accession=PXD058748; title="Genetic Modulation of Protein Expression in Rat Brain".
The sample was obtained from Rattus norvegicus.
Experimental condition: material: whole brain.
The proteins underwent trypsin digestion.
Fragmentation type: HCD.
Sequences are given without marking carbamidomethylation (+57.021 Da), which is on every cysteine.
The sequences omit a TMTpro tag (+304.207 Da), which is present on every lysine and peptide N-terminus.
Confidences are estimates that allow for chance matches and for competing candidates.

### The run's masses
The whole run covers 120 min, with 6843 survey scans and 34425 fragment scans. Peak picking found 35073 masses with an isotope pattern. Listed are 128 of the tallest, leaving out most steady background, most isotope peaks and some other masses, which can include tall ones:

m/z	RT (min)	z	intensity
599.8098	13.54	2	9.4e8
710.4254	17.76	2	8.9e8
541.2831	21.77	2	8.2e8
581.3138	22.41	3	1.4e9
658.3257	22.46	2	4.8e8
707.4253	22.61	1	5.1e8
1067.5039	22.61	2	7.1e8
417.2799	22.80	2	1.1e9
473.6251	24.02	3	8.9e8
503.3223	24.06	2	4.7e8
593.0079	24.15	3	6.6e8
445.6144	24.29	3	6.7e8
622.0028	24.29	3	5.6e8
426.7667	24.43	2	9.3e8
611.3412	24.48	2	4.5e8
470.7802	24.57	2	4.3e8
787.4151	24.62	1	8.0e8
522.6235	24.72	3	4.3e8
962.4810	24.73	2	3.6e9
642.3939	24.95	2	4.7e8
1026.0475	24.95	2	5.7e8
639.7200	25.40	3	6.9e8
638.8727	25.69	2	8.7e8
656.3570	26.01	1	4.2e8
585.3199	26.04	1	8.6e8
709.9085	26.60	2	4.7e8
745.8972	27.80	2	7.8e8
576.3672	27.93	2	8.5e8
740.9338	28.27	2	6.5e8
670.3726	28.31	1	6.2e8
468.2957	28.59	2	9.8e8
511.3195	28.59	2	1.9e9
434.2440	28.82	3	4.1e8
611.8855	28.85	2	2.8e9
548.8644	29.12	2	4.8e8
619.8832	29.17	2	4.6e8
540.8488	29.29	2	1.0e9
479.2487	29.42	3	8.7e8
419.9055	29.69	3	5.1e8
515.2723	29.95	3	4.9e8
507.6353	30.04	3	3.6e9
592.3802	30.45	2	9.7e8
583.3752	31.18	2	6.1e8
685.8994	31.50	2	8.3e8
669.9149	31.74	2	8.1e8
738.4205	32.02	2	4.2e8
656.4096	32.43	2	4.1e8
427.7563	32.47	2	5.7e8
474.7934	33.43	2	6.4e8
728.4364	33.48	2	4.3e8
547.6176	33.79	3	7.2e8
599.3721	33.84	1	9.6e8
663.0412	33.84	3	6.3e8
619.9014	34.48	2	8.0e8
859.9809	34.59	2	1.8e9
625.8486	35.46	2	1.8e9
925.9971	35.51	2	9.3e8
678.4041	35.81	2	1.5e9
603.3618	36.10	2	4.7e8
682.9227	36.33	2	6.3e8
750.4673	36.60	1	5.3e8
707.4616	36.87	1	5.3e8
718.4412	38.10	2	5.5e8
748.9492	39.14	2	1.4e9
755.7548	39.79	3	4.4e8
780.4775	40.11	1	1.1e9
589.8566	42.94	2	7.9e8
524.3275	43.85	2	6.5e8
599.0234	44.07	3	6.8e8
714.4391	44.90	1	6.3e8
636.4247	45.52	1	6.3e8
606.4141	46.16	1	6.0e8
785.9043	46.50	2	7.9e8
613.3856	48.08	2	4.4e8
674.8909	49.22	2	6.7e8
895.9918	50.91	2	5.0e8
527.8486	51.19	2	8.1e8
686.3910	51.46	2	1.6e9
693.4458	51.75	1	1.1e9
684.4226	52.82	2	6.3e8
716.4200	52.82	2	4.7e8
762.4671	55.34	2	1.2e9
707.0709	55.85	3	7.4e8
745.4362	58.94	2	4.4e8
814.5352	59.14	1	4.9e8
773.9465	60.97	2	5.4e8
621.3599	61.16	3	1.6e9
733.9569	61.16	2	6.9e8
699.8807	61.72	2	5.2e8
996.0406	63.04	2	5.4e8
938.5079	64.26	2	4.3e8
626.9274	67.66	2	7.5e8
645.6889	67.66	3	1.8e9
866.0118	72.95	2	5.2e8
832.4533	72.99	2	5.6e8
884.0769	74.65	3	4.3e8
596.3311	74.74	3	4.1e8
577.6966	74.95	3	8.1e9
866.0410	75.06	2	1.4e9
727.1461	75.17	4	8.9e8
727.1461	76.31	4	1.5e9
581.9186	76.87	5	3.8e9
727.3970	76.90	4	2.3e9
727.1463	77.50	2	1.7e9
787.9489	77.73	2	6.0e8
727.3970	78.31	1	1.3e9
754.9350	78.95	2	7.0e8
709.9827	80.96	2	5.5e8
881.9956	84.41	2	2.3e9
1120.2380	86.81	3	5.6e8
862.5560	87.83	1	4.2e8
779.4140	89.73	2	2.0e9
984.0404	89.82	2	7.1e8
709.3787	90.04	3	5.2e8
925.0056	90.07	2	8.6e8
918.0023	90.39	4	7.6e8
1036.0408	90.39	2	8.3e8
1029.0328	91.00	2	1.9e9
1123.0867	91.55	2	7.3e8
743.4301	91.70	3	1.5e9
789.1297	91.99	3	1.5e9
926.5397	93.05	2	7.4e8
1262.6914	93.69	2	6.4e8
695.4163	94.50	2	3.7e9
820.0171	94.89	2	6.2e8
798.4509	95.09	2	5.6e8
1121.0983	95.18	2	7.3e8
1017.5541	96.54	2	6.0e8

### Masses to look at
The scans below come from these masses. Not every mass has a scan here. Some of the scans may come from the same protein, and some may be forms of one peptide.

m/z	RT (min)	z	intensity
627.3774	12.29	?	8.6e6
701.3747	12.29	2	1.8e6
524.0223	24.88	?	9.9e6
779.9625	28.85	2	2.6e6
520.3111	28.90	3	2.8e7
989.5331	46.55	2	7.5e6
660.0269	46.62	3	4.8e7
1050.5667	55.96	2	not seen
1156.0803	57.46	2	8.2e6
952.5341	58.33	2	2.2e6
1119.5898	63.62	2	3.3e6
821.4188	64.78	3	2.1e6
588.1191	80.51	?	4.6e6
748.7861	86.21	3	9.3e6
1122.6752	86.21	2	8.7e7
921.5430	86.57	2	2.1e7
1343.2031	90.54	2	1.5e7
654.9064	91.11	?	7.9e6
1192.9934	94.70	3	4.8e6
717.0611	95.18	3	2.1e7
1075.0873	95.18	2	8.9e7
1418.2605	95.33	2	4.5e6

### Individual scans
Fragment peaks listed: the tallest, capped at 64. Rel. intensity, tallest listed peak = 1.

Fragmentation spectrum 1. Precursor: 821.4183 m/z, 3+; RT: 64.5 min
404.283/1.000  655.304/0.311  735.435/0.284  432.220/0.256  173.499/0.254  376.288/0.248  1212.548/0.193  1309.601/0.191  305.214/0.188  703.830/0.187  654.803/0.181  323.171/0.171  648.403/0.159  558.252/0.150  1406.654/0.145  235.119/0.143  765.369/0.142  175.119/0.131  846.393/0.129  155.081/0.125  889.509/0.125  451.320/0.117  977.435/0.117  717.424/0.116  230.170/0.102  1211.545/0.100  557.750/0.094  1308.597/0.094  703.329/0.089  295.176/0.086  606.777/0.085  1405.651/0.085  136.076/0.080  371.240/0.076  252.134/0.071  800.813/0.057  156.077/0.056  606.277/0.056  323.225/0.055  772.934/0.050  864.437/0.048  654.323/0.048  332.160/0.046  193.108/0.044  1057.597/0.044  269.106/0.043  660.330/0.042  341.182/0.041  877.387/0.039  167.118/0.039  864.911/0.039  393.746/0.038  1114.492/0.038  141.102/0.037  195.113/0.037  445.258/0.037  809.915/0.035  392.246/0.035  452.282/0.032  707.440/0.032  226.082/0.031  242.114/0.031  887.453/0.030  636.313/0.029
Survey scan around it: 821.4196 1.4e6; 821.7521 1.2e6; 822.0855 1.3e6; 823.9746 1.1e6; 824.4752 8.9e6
What each peak is:
* 175.12 = y1+ +R
* 432.22 = y3+ +QE
* 660.33 = y5+ +LD
* 846.39 = y7+ +GE
* 977.44 = y8+ +M
* 1114.49 = y9+ +H
* 557.75 = y9++
* 1211.55 = y10+ +P
* 606.28 = y10++
* 1308.60 = y11+ +P
* 654.80 = y11++
* 1405.65 = y12+ +P
* 703.33 = y12++
* 404.28 = b1+ +V
* 648.40 = b3+ +PF
* 735.44 = b4+ +S
* 889.51 = b6+ +PG
* 1057.60 = b8+ +PA
* 717.42 = b4-H2O+
* 376.29 = a1+
* 707.44 = a4+
* 155.08 = int PG
* 167.12 = int PP-CO
* 195.11 = int PP
* 235.12 = int PH
* 242.11 = int SPG
* 252.13 = int PGP
* 269.11 = int HM
* 323.17 = int PGPA
* 332.16 = int PFS
* 305.21 = cleaved tag
Assignment: VPFSPGPAPPPHMGELDQER
Estimated confidence: near certain, 99%
From: GRB10 interacting GYF protein 2 (Gigyf2, A0A096MKC0)

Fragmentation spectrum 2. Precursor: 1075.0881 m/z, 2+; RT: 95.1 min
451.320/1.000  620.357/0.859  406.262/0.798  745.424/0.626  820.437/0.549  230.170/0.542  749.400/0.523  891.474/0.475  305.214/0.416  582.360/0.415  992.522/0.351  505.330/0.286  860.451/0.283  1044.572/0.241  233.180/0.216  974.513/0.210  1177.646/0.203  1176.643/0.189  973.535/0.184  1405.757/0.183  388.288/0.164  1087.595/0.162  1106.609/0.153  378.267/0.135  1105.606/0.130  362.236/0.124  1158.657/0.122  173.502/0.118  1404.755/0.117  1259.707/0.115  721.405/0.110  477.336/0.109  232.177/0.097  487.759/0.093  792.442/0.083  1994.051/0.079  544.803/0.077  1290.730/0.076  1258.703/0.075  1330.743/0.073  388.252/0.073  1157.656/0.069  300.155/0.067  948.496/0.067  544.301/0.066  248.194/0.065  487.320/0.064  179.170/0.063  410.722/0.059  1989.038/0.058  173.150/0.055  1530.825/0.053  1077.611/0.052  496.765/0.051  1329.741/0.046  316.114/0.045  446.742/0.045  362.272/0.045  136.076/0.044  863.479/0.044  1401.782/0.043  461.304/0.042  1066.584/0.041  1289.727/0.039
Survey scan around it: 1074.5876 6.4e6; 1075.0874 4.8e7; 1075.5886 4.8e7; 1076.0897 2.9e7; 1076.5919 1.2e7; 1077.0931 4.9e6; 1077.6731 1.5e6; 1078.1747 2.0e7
What each peak is:
* 451.32 = y1+ +K
* 582.36 = y2+ +M
* 745.42 = y3+ +Y
* 860.45 = y4+ +D
* 973.54 = y5+ +L
* 1044.57 = y6+ +A
* 1157.66 = y7+ +L
* 1258.70 = y8+ +T
* 1329.74 = y9+ +A
* 406.26 = b1+ +T
* 505.33 = b2+ +V
* 620.36 = b3+ +D
* 749.40 = b4+ +E
* 820.44 = b5+ +A
* 891.47 = b6+ +A
* 992.52 = b7+ +T
* 1105.61 = b8+ +L
* 1176.64 = b9+ +A
* 1289.73 = b10+ +L
* 1404.76 = b11+ +D
* 487.32 = b2-H2O+
* 974.51 = b7-H2O+
* 1087.60 = b8-H2O+
* 378.27 = a1+
* 477.34 = a2+
* 721.41 = a4+
* 792.44 = a5+
* 863.48 = a6+
* 1077.61 = a8+
* 1066.58 = p-NH3++
* 300.16 = int ALD
* 316.11 = int DEA
* 136.08 = immonium Y
* 305.21 = cleaved tag
* 1106.61 = b8+ isotope
* 1177.65 = b9+ isotope
* 1259.71 = y8+ isotope
* 1330.74 = y9+ isotope
* 1405.76 = b11+ isotope
Assignment: TVDEAATLALDYMK
Estimated confidence: near certain, 99%
From: Isoaspartyl peptidase/L-asparaginase (Asrgl1, Q8VI04)

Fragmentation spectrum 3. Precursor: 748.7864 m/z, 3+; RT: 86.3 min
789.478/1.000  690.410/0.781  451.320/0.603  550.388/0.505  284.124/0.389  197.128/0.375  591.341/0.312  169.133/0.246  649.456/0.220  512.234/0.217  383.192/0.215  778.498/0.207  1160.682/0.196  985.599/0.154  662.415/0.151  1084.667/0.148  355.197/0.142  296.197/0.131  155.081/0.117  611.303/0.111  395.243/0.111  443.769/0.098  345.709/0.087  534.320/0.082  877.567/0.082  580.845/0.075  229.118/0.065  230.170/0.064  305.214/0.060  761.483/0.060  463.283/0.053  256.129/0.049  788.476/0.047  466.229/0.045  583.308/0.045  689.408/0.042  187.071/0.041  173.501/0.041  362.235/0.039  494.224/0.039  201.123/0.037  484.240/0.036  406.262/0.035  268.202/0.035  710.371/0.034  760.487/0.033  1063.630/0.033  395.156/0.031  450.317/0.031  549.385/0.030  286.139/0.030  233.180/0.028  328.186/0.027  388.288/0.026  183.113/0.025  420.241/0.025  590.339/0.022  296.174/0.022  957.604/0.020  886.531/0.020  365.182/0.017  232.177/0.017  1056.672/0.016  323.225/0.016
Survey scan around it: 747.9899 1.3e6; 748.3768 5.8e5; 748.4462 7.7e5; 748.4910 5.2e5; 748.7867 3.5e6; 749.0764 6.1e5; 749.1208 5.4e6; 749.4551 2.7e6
What each peak is:
* 451.32 = y1+ +K
* 550.39 = y2+ +V
* 649.46 = y3+ +V
* 778.50 = y4+ +E
* 877.57 = y5+ +V
* 1063.63 = y7+ +GE
* 1160.68 = y8+ +P
* 580.85 = y8++
* 362.24 = b1+ +G
* 463.28 = b2+ +T
* 534.32 = b3+ +A
* 591.34 = b4+ +G
* 690.41 = b5+ +V
* 789.48 = b6+ +V
* 886.53 = b7+ +P
* 985.60 = b8+ +V
* 1084.67 = b9+ +V
* 760.49 = y4-H2O+
* 662.42 = a5+
* 761.48 = a6+
* 957.60 = a8+
* 1056.67 = a9+
* 155.08 = int PG
* 169.13 = int VP-CO
* 187.07 = int GE
* 197.13 = int VP
* 201.12 = int EV-CO
* 229.12 = int EV
* 284.12 = int PGE
* 286.14 = int GEV
* 296.20 = int VVP
* 328.19 = int VEV
* 383.19 = int VPGE
* 512.23 = int PGEVE
* 611.30 = int PGEVEV
* 305.21 = cleaved tag
Assignment: GTAGVVPVVPGEVEVVK
Estimated confidence: near certain, 99%
From: Mitogen-activated protein kinase 3 (Mapk3, P21708)

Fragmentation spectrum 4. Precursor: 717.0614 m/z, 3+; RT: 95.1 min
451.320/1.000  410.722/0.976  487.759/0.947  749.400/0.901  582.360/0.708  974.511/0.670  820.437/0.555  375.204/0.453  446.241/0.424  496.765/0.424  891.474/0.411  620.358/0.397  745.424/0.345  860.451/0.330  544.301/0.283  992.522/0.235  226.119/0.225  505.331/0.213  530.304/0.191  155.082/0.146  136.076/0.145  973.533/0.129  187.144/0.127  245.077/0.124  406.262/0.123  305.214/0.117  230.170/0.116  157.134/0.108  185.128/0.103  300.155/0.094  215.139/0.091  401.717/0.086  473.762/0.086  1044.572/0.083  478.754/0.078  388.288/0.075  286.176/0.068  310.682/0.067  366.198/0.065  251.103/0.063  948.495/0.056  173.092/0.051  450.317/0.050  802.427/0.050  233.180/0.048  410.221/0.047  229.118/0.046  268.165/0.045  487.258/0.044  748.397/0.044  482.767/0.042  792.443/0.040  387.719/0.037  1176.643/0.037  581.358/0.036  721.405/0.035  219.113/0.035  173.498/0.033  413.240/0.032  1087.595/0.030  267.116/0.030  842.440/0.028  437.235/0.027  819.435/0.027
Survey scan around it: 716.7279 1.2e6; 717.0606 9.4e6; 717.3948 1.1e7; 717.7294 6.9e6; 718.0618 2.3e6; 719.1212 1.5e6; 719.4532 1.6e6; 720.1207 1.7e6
Same neutral mass as scan 2, at another charge and at about the same time. The peaks in common include scan 2's b7+, b9+, y1+, y2+, y3+, y4+, y5+ and y6+.
What each peak is:
* 451.32 = y1+ +K
* 582.36 = y2+ +M
* 745.42 = y3+ +Y
* 860.45 = y4+ +D
* 973.53 = y5+ +L
* 1044.57 = y6+ +A
* 406.26 = b1+ +T
* 505.33 = b2+ +V
* 620.36 = b3+ +D
* 749.40 = b4+ +E
* 820.44 = b5+ +A
* 891.47 = b6+ +A
* 992.52 = b7+ +T
* 1176.64 = b9+ +LA
* 842.44 = y4-H2O+
* 478.75 = y5-NH3++
* 802.43 = b5-H2O+
* 974.51 = b7-H2O+
* 1087.60 = b8-H2O+
* 721.41 = a4+
* 792.44 = a5+
* 155.08 = int AT-H2O
* 157.13 = int LA-CO
* 173.09 = int AT
* 185.13 = int LA
* 187.14 = int TL-CO
* 215.14 = int TL
* 229.12 = int LD
* 245.08 = int DE
* 268.17 = int ATL-H2O
* 286.18 = int ATL
* 300.16 = int ALD
* 413.24 = int LALD
* 136.08 = immonium Y
* 305.21 = cleaved tag
Assignment: TVDEAATLALDYMK
Estimated confidence: near certain, 99%
From: Isoaspartyl peptidase/L-asparaginase (Asrgl1, Q8VI04)

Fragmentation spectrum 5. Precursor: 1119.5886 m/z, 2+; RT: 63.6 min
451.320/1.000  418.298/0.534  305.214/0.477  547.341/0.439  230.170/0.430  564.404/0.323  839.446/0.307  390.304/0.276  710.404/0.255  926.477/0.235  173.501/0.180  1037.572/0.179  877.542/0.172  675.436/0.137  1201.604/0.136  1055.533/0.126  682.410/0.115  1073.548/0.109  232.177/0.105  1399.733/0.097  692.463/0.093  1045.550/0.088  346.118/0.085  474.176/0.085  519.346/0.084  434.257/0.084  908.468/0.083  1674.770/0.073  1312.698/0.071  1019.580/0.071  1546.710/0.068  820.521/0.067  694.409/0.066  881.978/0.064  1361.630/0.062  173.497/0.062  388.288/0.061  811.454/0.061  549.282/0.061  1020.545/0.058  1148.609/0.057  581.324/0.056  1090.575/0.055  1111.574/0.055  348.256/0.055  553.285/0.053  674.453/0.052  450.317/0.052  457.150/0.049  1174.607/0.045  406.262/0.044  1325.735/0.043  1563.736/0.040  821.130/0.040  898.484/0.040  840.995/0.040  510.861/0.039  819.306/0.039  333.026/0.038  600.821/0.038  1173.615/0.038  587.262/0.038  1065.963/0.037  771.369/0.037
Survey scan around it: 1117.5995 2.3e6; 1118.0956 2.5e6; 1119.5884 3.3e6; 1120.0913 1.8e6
What each peak is:
* 451.32 = y1+ +K
* 564.40 = y2+ +I
* 692.46 = y3+ +Q
* 820.52 = y4+ +Q
* 877.54 = y5+ +G
* 1037.57 = y6+ +C
* 1312.70 = y8+ +FQ
* 1399.73 = y9+ +S
* 418.30 = b1+ +L
* 547.34 = b2+ +E
* 710.40 = b3+ +Y
* 839.45 = b4+ +E
* 926.48 = b5+ +S
* 1073.55 = b6+ +F
* 1201.60 = b7+ +Q
* 1361.63 = b8+ +C
* 1546.71 = b10+ +GQ
* 1674.77 = b11+ +Q
* 674.45 = y3-H2O+
* 675.44 = y3-NH3+
* 1020.55 = y6-NH3+
* 1148.61 = y7-NH3+
* 908.47 = b5-H2O+
* 1055.53 = b6-H2O+
* 390.30 = a1+
* 519.35 = a2+
* 682.41 = a3+
* 811.45 = a4+
* 898.48 = a5+
* 1045.55 = a6+
* 1173.62 = a7+
* 346.12 = int QCG
* 474.18 = int QCGQ
* 305.21 = cleaved tag
Assignment: LEYESFQCGQQIK
Estimated confidence: near certain, 99%
From: Protein GOLM2 (Golm2, D3ZW58)

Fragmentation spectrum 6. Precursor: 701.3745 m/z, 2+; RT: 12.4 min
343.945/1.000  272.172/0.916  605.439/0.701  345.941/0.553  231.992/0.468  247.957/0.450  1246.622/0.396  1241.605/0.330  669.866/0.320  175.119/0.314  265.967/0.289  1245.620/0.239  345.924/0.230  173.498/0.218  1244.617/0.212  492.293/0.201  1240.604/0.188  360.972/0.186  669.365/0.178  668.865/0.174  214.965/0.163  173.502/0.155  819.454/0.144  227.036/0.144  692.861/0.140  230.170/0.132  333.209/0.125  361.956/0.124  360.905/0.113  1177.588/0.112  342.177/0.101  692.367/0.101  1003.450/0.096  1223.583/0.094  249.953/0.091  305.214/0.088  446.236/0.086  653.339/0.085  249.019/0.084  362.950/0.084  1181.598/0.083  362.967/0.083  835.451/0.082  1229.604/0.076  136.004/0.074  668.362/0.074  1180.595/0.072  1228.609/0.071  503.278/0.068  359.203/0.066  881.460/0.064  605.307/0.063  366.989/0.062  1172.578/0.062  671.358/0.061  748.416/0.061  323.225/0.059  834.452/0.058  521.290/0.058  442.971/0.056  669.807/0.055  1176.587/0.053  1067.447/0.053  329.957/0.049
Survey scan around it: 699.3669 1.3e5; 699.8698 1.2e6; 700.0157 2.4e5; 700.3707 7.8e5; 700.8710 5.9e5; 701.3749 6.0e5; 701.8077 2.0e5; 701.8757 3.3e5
What each peak is:
* 175.12 = y1+ +R
* 359.20 = y3+ +PS
* 446.24 = y4+ +S
* 881.46 = y8+
* 521.29 = b2+ +SE
* 748.42 = b4+ +VQ
* 819.45 = b5+ +A
* 342.18 = y3-NH3+
* 503.28 = b2-H2O+
* 605.31 = b9-H2O++
* 692.37 = p-H2O++
* 692.86 = p-NH3++
* 305.21 = cleaved tag
Assignment: SEVQAHSPSR
Estimated confidence: very likely, 90%
From: Microtubule-associated protein 2 (Map2, P15146)

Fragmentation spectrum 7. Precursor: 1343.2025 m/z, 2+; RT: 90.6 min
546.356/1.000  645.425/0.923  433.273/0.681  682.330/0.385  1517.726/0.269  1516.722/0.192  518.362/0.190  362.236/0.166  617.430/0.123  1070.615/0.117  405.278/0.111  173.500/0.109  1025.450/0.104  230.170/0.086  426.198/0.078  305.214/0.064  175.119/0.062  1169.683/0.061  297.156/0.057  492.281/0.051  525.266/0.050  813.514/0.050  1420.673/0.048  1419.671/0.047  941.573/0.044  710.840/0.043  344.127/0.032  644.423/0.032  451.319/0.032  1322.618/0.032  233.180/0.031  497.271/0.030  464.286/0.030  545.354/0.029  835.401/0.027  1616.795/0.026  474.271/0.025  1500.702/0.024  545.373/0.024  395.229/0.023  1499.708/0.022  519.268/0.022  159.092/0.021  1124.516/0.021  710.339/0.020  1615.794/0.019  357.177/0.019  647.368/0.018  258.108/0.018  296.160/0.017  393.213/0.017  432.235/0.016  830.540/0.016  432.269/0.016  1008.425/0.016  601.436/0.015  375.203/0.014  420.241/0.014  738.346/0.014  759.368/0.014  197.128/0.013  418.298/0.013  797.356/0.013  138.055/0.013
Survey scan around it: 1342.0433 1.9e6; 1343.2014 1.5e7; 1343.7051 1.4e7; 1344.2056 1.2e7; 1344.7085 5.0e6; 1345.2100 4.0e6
What each peak is:
* 175.12 = y1+ +R
* 432.24 = y3+ +WA
* 519.27 = y4+ +S
* 682.33 = y5+ +Y
* 797.36 = y6+ +D
* 1025.45 = y8+ +PM
* 1124.52 = y9+ +V
* 1322.62 = y11+ +PT
* 1419.67 = y12+ +P
* 710.34 = y12++
* 1516.72 = y13+ +P
* 1615.79 = y14+ +V
* 362.24 = b1+ +G
* 433.27 = b2+ +A
* 546.36 = b3+ +I
* 645.43 = b4+ +V
* 813.51 = b6+ +PA
* 941.57 = b7+ +Q
* 1070.62 = b8+ +E
* 1169.68 = b9+ +V
* 1008.43 = y8-NH3+
* 1499.71 = y13-NH3+
* 405.28 = a2+
* 518.36 = a3+
* 617.43 = a4+
* 197.13 = int VP
* 258.11 = int QE
* 296.16 = int PPT
* 297.16 = int PAQ
* 344.13 = int PMD
* 357.18 = int QEV
* 393.21 = int PPPT
* 395.23 = int PPTV
* 426.20 = int PAQE
* 492.28 = int PPPTV
* 525.27 = int PAQEV
* 159.09 = immonium W
* 305.21 = cleaved tag
* 1420.67 = y12+ isotope
* 1500.70 = y13-NH3+ isotope
* 1517.73 = y13+ isotope
* 1616.80 = y14+ isotope
Assignment: GAIVPAQEVPPPTVPMDYSWAR
Estimated confidence: near certain, 99%
From: ATP-citrate synthase (Acly, P16638)

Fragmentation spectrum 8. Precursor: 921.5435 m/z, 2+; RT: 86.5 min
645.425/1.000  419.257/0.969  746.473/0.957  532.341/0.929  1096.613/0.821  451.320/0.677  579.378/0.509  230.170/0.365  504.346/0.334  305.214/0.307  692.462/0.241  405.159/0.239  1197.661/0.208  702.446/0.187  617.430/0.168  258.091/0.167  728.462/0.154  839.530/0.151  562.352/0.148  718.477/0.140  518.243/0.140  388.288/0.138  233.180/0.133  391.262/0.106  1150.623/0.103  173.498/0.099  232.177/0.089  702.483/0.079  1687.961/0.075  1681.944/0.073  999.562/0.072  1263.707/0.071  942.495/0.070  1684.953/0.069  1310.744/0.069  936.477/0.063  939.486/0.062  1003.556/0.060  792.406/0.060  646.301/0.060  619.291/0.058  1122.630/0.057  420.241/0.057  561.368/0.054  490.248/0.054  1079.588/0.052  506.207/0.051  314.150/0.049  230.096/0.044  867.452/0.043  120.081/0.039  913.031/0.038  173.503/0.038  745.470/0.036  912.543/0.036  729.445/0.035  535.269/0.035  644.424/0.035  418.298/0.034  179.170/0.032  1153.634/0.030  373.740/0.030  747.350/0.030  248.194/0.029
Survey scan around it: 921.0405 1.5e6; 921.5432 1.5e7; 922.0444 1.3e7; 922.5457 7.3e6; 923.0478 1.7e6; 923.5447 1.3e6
What each peak is:
* 451.32 = y1+ +K
* 579.38 = y2+ +Q
* 692.46 = y3+ +I
* 839.53 = y4+ +F
* 999.56 = y5+ +C
* 1096.61 = y6+ +P
* 1197.66 = y7+ +T
* 1310.74 = y8+ +L
* 419.26 = b1+ +N
* 532.34 = b2+ +L
* 645.43 = b3+ +L
* 746.47 = b4+ +T
* 1003.56 = b6+ +PC
* 1150.62 = b7+ +F
* 1263.71 = b8+ +I
* 561.37 = y2-H2O+
* 562.35 = y2-NH3+
* 1079.59 = y6-NH3+
* 728.46 = b4-H2O+
* 729.45 = b4-NH3+
* 391.26 = a1+
* 504.35 = a2+
* 617.43 = a3+
* 718.48 = a4+
* 1122.63 = a7+
* 912.54 = p-H2O++
* 913.03 = p-NH3++
* 230.10 = int PC-CO
* 258.09 = int PC
* 405.16 = int PCF
* 506.21 = int TPCF
* 518.24 = int PCFI
* 646.30 = int PCFIQ
* 120.08 = immonium F
* 305.21 = cleaved tag
Assignment: NLLTPCFIQK
Estimated confidence: near certain, 99%
From: Beta-hexosaminidase subunit beta (Hexb, Q6AXR4)

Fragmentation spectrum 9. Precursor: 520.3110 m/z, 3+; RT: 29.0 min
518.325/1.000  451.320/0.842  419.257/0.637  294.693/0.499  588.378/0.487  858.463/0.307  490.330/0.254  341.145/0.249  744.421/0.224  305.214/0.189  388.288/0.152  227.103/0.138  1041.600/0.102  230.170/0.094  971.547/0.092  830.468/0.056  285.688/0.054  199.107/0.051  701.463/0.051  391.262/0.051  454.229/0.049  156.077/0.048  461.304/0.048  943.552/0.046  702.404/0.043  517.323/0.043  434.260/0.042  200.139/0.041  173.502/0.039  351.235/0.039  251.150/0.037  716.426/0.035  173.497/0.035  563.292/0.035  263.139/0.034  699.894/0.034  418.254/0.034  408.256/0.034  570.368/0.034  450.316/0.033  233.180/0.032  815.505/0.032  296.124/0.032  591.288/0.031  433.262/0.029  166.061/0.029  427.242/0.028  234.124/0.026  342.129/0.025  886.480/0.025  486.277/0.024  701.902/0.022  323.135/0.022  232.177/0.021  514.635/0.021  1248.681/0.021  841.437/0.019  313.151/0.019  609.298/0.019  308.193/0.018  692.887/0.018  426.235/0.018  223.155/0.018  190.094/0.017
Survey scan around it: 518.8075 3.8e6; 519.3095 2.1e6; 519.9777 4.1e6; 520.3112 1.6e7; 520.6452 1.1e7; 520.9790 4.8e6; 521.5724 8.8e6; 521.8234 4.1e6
What each peak is:
* 451.32 = y1+ +K
* 588.38 = y2+ +H
* 294.69 = y2++
* 701.46 = y3+ +L
* 351.24 = y3++
* 815.51 = y4+ +N
* 408.26 = y4++
* 1041.60 = y6+ +PE
* 419.26 = b1+ +N
* 518.33 = b2+ +V
* 744.42 = b4+ +PE
* 858.46 = b5+ +N
* 971.55 = b6+ +L
* 570.37 = y2-H2O+
* 841.44 = b5-NH3+
* 391.26 = a1+
* 490.33 = a2+
* 716.43 = a4+
* 830.47 = a5+
* 943.55 = a6+
* 514.64 = p-NH3+++
* 199.11 = int PE-CO
* 223.16 = int LH-CO
* 227.10 = int PE
* 251.15 = int LH
* 323.14 = int PEN-H2O
* 341.15 = int PEN
* 454.23 = int PENL
* 591.29 = int PENLH
* 305.21 = cleaved tag
Assignment: NVPENLHK
Estimated confidence: near certain, 99%
From: Endoribonuclease LACTB2 (Lactb2, Q561R9)

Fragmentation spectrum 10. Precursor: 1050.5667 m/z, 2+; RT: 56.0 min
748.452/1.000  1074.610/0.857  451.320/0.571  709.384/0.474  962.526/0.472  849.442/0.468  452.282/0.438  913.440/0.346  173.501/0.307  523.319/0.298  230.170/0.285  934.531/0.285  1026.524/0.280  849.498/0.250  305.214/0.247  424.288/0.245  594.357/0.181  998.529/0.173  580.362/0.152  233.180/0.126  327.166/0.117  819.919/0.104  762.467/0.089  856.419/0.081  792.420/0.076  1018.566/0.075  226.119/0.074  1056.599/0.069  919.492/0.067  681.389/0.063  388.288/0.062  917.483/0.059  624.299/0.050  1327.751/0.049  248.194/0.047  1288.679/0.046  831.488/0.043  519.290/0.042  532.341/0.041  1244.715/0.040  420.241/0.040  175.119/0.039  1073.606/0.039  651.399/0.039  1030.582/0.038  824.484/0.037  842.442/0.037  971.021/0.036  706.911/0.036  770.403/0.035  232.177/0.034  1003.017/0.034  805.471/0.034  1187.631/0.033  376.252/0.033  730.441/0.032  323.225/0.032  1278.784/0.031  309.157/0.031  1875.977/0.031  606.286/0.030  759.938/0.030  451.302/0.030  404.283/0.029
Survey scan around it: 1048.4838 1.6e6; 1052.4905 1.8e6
What each peak is:
* 451.32 = y1+ +K
* 580.36 = y2+ +E
* 651.40 = y3+ +A
* 748.45 = y4+ +P
* 849.50 = y5+ +T
* 1074.61 = y7+ +PQ
* 1244.72 = y9+ +GI
* 452.28 = b1+ +F
* 523.32 = b2+ +A
* 594.36 = b3+ +A
* 709.38 = b4+ +D
* 856.42 = b5+ +M(+15.99)
* 913.44 = b6+ +G
* 1026.52 = b7+ +I
* 730.44 = y4-H2O+
* 831.49 = y5-H2O+
* 1056.60 = y7-H2O+
* 1327.75 = y10-CH4SO+
* 792.42 = b5-CH4SO+
* 849.44 = b6-CH4SO+
* 962.53 = b7-CH4SO+
* 1187.63 = b9-CH4SO+
* 1288.68 = b10-CH4SO+
* 424.29 = a1+
* 681.39 = a4+
* 998.53 = a7+
* 1018.57 = p-CH4SO++
* 226.12 = int PQ
* 309.16 = int PQT-H2O
* 327.17 = int PQT
* 624.30 = int PQTPAE
* 305.21 = cleaved tag
Assignment: FAADM(+15.99)GIPQTPAEK
Estimated confidence: near certain, 99%
From: Isoaspartyl peptidase/L-asparaginase (Asrgl1, Q8VI04)

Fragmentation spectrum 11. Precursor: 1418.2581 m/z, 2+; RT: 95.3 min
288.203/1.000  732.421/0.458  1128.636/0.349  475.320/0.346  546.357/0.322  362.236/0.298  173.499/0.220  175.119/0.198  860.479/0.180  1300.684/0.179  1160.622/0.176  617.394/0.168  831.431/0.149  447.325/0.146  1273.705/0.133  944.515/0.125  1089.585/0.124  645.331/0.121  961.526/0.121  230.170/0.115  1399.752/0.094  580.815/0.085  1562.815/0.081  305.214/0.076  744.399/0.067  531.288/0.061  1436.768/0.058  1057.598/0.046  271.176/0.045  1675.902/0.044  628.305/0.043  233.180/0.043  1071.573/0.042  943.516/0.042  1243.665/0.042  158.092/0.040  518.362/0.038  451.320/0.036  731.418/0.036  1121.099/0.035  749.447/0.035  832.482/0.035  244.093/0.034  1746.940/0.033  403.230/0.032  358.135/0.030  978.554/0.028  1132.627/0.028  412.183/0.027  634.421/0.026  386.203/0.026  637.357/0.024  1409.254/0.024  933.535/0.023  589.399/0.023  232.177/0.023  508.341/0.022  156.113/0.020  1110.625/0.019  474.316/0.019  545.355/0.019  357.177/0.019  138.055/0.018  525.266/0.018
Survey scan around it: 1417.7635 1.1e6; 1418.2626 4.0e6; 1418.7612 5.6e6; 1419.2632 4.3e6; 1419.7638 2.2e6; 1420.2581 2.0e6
What each peak is:
* 175.12 = y1+ +R
* 288.20 = y2+ +L
* 403.23 = y3+ +D
* 531.29 = y5+ +GA
* 645.33 = y6+ +N
* 744.40 = y7+ +V
* 831.43 = y8+ +S
* 944.52 = y9+ +L
* 1057.60 = y10+ +I
* 1128.64 = y11+ +A
* 1243.67 = y12+ +D
* 1300.68 = y13+ +G
* 1399.75 = y14+ +V
* 1562.82 = y15+ +Y
* 1675.90 = y16+ +L
* 1746.94 = y17+ +A
* 362.24 = b1+ +G
* 475.32 = b2+ +L
* 546.36 = b3+ +A
* 617.39 = b4+ +A
* 732.42 = b5+ +D
* 860.48 = b6+ +Q
* 961.53 = b7+ +T
* 1089.59 = b8+ +Q
* 1160.62 = b9+ +A
* 1273.71 = b10+ +L
* 1436.77 = b11+ +Y
* 158.09 = y1-NH3+
* 271.18 = y2-NH3+
* 386.20 = y3-NH3+
* 628.31 = y6-NH3+
* 1110.63 = y11-H2O+
* 943.52 = b7-H2O+
* 1071.57 = b8-H2O+
* 447.33 = a2+
* 518.36 = a3+
* 589.40 = a4+
* 832.48 = a6+
* 933.54 = a7+
* 1132.63 = a9+
* 1409.25 = p-H2O++
* 244.09 = int DQ
* 357.18 = int GDAI
* 358.14 = int NGAD
* 305.21 = cleaved tag
Assignment: GLAADQTQALYVGDAILSVNGADLR
Estimated confidence: near certain, 99%
From: Beta-1-syntrophin (Sntb1, A6HRH8)

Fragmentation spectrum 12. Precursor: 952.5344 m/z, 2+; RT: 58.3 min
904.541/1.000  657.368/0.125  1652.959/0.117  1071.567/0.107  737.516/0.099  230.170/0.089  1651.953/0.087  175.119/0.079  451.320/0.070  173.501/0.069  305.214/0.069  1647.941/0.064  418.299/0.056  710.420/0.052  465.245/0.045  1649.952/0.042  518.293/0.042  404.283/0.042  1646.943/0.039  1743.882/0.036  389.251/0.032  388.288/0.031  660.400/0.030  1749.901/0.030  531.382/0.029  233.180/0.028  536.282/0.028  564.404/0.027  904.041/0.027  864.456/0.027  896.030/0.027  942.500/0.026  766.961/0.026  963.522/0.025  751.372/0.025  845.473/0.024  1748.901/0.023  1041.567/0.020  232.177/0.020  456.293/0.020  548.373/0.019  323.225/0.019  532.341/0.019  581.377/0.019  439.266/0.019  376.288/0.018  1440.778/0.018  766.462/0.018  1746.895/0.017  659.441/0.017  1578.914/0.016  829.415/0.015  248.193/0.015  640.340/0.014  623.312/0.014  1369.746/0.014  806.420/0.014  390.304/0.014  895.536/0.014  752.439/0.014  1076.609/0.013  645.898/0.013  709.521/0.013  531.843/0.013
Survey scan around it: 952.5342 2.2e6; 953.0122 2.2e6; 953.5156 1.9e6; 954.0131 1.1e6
What each peak is:
* 451.32 = y1+ +K
* 564.40 = y2+ +L
* 766.46 = y4+ +SD
* 404.28 = b1+ +V
* 532.34 = b2+ +Q
* 660.40 = b3+ +Q
* 864.46 = y5-NH3+
* 376.29 = a1+
* 305.21 = cleaved tag
Assignment: VQQIYSDSDLK
Estimated confidence: very likely, 90%
From: E3 ubiquitin-protein ligase MIB1 (Mib1, D3ZUV2)

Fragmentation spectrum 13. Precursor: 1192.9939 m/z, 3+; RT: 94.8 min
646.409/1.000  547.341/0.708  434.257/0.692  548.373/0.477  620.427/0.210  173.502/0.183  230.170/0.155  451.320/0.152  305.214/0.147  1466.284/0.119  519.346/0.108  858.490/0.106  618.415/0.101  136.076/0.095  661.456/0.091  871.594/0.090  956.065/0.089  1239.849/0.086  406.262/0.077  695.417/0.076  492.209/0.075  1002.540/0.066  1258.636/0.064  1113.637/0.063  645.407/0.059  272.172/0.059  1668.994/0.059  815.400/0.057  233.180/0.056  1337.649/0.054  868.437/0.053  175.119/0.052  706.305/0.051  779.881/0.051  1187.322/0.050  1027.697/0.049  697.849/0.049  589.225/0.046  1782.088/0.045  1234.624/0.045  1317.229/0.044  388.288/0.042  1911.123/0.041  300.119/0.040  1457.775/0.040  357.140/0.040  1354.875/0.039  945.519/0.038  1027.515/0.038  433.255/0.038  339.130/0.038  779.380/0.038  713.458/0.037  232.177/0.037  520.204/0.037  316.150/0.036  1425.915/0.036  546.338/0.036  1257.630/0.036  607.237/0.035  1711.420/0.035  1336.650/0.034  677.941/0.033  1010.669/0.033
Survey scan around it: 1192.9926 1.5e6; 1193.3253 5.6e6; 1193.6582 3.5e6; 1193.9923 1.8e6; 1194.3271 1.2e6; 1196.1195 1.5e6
What each peak is:
* 451.32 = y1+ +K
* 548.37 = y2+ +P
* 661.46 = y3+ +L
* 871.59 = y5+ +PL
* 1027.70 = y6+ +R
* 1239.85 = y8+ +LV
* 620.43 = y8++
* 1354.88 = y9+ +D
* 677.94 = y9++
* 1425.92 = y10+ +A
* 713.46 = y10++
* 1668.99 = y12+ +NE
* 1782.09 = y13+ +I
* 1911.12 = y14+ +E
* 956.07 = y14++
* 1113.64 = y17++ +SID
* 1466.28 = y24++
* 434.26 = b1+ +E
* 547.34 = b2+ +I
* 646.41 = b3+ +V
* 858.49 = b5+ +PD
* 945.52 = b6+ +S
* 1002.54 = b7+ +G
* 1010.67 = y6-NH3+
* 1457.78 = y24-NH3++
* 1234.62 = b9-H2O+
* 406.26 = a1+
* 519.35 = a2+
* 618.42 = a3+
* 1187.32 = p-NH3+++
* 300.12 = int PDS
* 316.15 = int SID
* 357.14 = int PDSG
* 520.20 = int PDSGY
* 607.24 = int PDSGYS
* 136.08 = immonium Y
* 305.21 = cleaved tag
Assignment: EIVPDSGYSVSIDEINEADLVRPLLPK
Estimated confidence: near certain, 99%
From: Protein SON (Son, F1MAQ7)
Another precursor seems to contribute: DYLGDFIEHYAQLGPSQPPDLAQAQDEPR (3+, m/z 1192.25): y1+ 175.12, y2+ 272.17, b5+ 868.44, y9+ 1027.52, b8+ 1257.63, y12+ 1336.65

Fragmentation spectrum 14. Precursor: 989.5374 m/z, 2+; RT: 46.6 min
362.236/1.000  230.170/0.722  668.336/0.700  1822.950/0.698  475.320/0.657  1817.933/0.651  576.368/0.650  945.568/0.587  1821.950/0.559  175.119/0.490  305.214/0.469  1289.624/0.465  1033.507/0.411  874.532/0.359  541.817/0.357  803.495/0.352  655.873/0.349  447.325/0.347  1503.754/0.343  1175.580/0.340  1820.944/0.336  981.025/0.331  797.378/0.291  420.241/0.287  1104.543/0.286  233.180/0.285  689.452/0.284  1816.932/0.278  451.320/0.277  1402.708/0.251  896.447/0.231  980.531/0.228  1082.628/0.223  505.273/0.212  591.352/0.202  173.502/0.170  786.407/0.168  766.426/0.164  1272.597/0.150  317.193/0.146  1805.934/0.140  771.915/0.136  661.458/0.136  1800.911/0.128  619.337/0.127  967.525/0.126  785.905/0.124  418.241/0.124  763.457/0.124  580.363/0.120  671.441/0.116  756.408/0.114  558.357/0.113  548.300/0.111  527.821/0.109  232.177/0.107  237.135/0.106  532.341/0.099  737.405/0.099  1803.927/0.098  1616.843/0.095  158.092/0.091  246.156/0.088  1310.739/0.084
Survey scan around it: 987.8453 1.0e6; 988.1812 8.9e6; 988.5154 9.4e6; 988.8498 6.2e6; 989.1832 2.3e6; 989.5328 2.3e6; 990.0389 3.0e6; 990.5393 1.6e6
What each peak is:
* 175.12 = y1+ +R
* 246.16 = y2+ +A
* 317.19 = y3+ +A
* 418.24 = y4+ +T
* 505.27 = y5+ +S
* 668.34 = y6+ +Y
* 797.38 = y7+ +E
* 896.45 = y8+ +V
* 1033.51 = y9+ +H
* 1104.54 = y10+ +A
* 1175.58 = y11+ +A
* 1289.62 = y12+ +N
* 1402.71 = y13+ +I
* 1503.75 = y14+ +T
* 1616.84 = y15+ +I
* 362.24 = b1+ +G
* 475.32 = b2+ +I
* 576.37 = b3+ +T
* 689.45 = b4+ +I
* 803.50 = b5+ +N
* 874.53 = b6+ +A
* 945.57 = b7+ +A
* 1082.63 = b8+ +H
* 541.82 = b8++
* 591.35 = b9++ +V
* 1310.74 = b10+ +E
* 655.87 = b10++
* 737.41 = b11++ +Y
* 158.09 = y1-NH3+
* 1272.60 = y12-NH3+
* 558.36 = b3-H2O+
* 671.44 = b4-H2O+
* 771.92 = b12-H2O++
* 447.33 = a2+
* 661.46 = a4+
* 980.53 = p-H2O++
* 981.03 = p-NH3++
* 237.14 = int HV
* 305.21 = cleaved tag
Assignment: GITINAAHVEYSTAAR
Estimated confidence: near certain, 99%
From: Elongation factor Tu, mitochondrial (Tufm, P85834)

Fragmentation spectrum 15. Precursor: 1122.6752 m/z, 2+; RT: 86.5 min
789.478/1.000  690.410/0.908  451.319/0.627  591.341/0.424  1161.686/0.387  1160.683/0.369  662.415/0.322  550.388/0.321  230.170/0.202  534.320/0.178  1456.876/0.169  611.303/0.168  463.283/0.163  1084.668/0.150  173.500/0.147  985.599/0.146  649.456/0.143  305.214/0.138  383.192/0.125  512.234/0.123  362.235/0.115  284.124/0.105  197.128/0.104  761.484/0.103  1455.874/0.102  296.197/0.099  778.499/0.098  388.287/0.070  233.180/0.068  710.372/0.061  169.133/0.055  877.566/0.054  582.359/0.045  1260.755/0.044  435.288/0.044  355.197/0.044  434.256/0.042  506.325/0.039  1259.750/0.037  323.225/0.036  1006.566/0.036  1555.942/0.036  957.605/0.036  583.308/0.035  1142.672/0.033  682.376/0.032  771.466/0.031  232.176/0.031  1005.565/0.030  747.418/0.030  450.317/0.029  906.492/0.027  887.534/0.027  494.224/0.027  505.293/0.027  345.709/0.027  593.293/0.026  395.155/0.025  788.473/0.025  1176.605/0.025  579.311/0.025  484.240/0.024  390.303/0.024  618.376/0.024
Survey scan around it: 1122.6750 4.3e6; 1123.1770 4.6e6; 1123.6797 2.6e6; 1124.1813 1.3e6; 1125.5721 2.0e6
The same neutral mass as scan 3, at another charge and at about the same time. Recurring here: scan 3's b8+, b9+, y1+, y2+, y3+, y4+, y5+ and y8+.
What each peak is:
* 451.32 = y1+ +K
* 550.39 = y2+ +V
* 649.46 = y3+ +V
* 778.50 = y4+ +E
* 877.57 = y5+ +V
* 1160.68 = y8+ +PGE
* 1259.75 = y9+ +V
* 1455.87 = y11+ +PV
* 362.24 = b1+ +G
* 463.28 = b2+ +T
* 534.32 = b3+ +A
* 591.34 = b4+ +G
* 690.41 = b5+ +V
* 789.48 = b6+ +V
* 985.60 = b8+ +PV
* 1084.67 = b9+ +V
* 1142.67 = y8-H2O+
* 771.47 = b6-H2O+
* 435.29 = a2+
* 506.33 = a3+
* 662.42 = a5+
* 761.48 = a6+
* 957.61 = a8+
* 169.13 = int VP-CO
* 197.13 = int VP
* 284.12 = int PGE
* 296.20 = int VVP
* 383.19 = int VPGE
* 512.23 = int PGEVE
* 579.31 = int PVVPGE
* 611.30 = int PGEVEV
* 305.21 = cleaved tag
* 1161.69 = y8+ isotope
* 1260.76 = y9+ isotope
* 1456.88 = y11+ isotope
Assignment: GTAGVVPVVPGEVEVVK
Estimated confidence: near certain, 99%
From: Mitogen-activated protein kinase 3 (Mapk3, P21708)

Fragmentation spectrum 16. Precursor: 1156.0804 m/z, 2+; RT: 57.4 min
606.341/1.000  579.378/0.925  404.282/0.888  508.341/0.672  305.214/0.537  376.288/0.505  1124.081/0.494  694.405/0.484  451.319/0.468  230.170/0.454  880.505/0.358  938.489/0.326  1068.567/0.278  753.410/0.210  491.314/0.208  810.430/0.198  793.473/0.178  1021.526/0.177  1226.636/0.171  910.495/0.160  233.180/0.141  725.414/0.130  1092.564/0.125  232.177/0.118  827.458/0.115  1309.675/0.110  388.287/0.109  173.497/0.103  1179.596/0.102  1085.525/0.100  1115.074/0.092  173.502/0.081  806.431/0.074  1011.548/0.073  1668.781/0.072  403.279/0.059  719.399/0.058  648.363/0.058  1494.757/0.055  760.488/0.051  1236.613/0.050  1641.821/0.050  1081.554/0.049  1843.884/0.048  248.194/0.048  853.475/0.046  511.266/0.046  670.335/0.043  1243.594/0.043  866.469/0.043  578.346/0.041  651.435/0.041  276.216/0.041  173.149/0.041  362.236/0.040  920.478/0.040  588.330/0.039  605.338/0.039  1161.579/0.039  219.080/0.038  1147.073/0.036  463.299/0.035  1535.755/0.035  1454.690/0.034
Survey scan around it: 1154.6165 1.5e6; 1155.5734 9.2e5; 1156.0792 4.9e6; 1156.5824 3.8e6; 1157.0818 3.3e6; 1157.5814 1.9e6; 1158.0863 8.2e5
What each peak is:
* 451.32 = y1+ +K
* 508.34 = y2+ +G
* 579.38 = y3+ +A
* 694.41 = y4+ +D
* 793.47 = y5+ +V
* 880.51 = y6+ +S
* 1011.55 = y7+ +M
* 1068.57 = y8+ +G
* 1226.64 = y10+ +AS
* 404.28 = b1+ +V
* 491.31 = b2+ +S
* 606.34 = b3+ +D
* 753.41 = b4+ +F
* 810.43 = b5+ +G
* 938.49 = b6+ +Q
* 1085.53 = b7+ +M(+15.99)
* 1243.59 = b9+ +AS
* 1309.68 = y11-CH4SO+
* 1494.76 = y13-CH4SO+
* 1641.82 = y14-CH4SO+
* 1843.88 = y16-CH4SO+
* 588.33 = b3-H2O+
* 920.48 = b6-H2O+
* 1021.53 = b7-CH4SO+
* 1092.56 = b8-CH4SO+
* 1179.60 = b9-CH4SO+
* 1236.61 = b10-CH4SO+
* 1454.69 = b12-CH4SO+
* 1668.78 = b14-CH4SO+
* 376.29 = a1+
* 578.35 = a3+
* 725.41 = a4+
* 910.50 = a6+
* 1124.08 = p-CH4SO++
* 1147.07 = p-H2O++
* 219.08 = int M(+15.99)A
* 305.21 = cleaved tag
Assignment: VSDFGQM(+15.99)ASGMSVDAGK
Estimated confidence: near certain, 99%
From: Microtubule-associated protein 2 (Map2, P15146)

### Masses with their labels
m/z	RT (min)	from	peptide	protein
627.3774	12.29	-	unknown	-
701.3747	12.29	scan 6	SEVQAHSPSR	Map2
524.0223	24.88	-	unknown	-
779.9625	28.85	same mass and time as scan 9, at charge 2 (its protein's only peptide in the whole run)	NVPENLHK	Lactb2 (rests on one peptide)
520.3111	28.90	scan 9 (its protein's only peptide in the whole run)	NVPENLHK	Lactb2 (rests on one peptide)
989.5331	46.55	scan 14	GITINAAHVEYSTAAR	Tufm
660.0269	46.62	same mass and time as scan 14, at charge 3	GITINAAHVEYSTAAR	Tufm
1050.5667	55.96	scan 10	FAADM(+15.99)GIPQTPAEK	Asrgl1
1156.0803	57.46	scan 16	VSDFGQM(+15.99)ASGMSVDAGK	Map2
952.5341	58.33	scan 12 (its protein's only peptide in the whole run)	VQQIYSDSDLK	Mib1 (rests on one peptide)
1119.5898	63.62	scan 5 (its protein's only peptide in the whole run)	LEYESFQCGQQIK	Golm2 (rests on one peptide)
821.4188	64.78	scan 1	VPFSPGPAPPPHMGELDQER	Gigyf2
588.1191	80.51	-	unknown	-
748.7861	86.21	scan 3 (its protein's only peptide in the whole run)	GTAGVVPVVPGEVEVVK	Mapk3 (rests on one peptide)
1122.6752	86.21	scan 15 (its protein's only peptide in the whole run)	GTAGVVPVVPGEVEVVK	Mapk3 (rests on one peptide)
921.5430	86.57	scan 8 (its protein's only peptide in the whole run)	NLLTPCFIQK	Hexb (rests on one peptide)
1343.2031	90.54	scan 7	GAIVPAQEVPPPTVPMDYSWAR	Acly
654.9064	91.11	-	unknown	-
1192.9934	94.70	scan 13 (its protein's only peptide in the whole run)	EIVPDSGYSVSIDEINEADLVRPLLPK	Son (rests on one peptide)
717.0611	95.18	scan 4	TVDEAATLALDYMK	Asrgl1
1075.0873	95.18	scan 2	TVDEAATLALDYMK	Asrgl1
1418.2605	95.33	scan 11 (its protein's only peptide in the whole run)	GLAADQTQALYVGDAILSVNGADLR	Sntb1 (rests on one peptide)

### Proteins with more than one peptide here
- Scans 2, 4 and 10: 2 peptides of Isoaspartyl peptidase/L-asparaginase (Asrgl1, Q8VI04). These scans cover residues 148-161 and 266-279 of its 333 residues.
- Scans 6 and 16: 2 peptides of Microtubule-associated protein 2 (Map2, P15146). These scans cover residues 1057-1073 and 1481-1490 of its 1861 residues.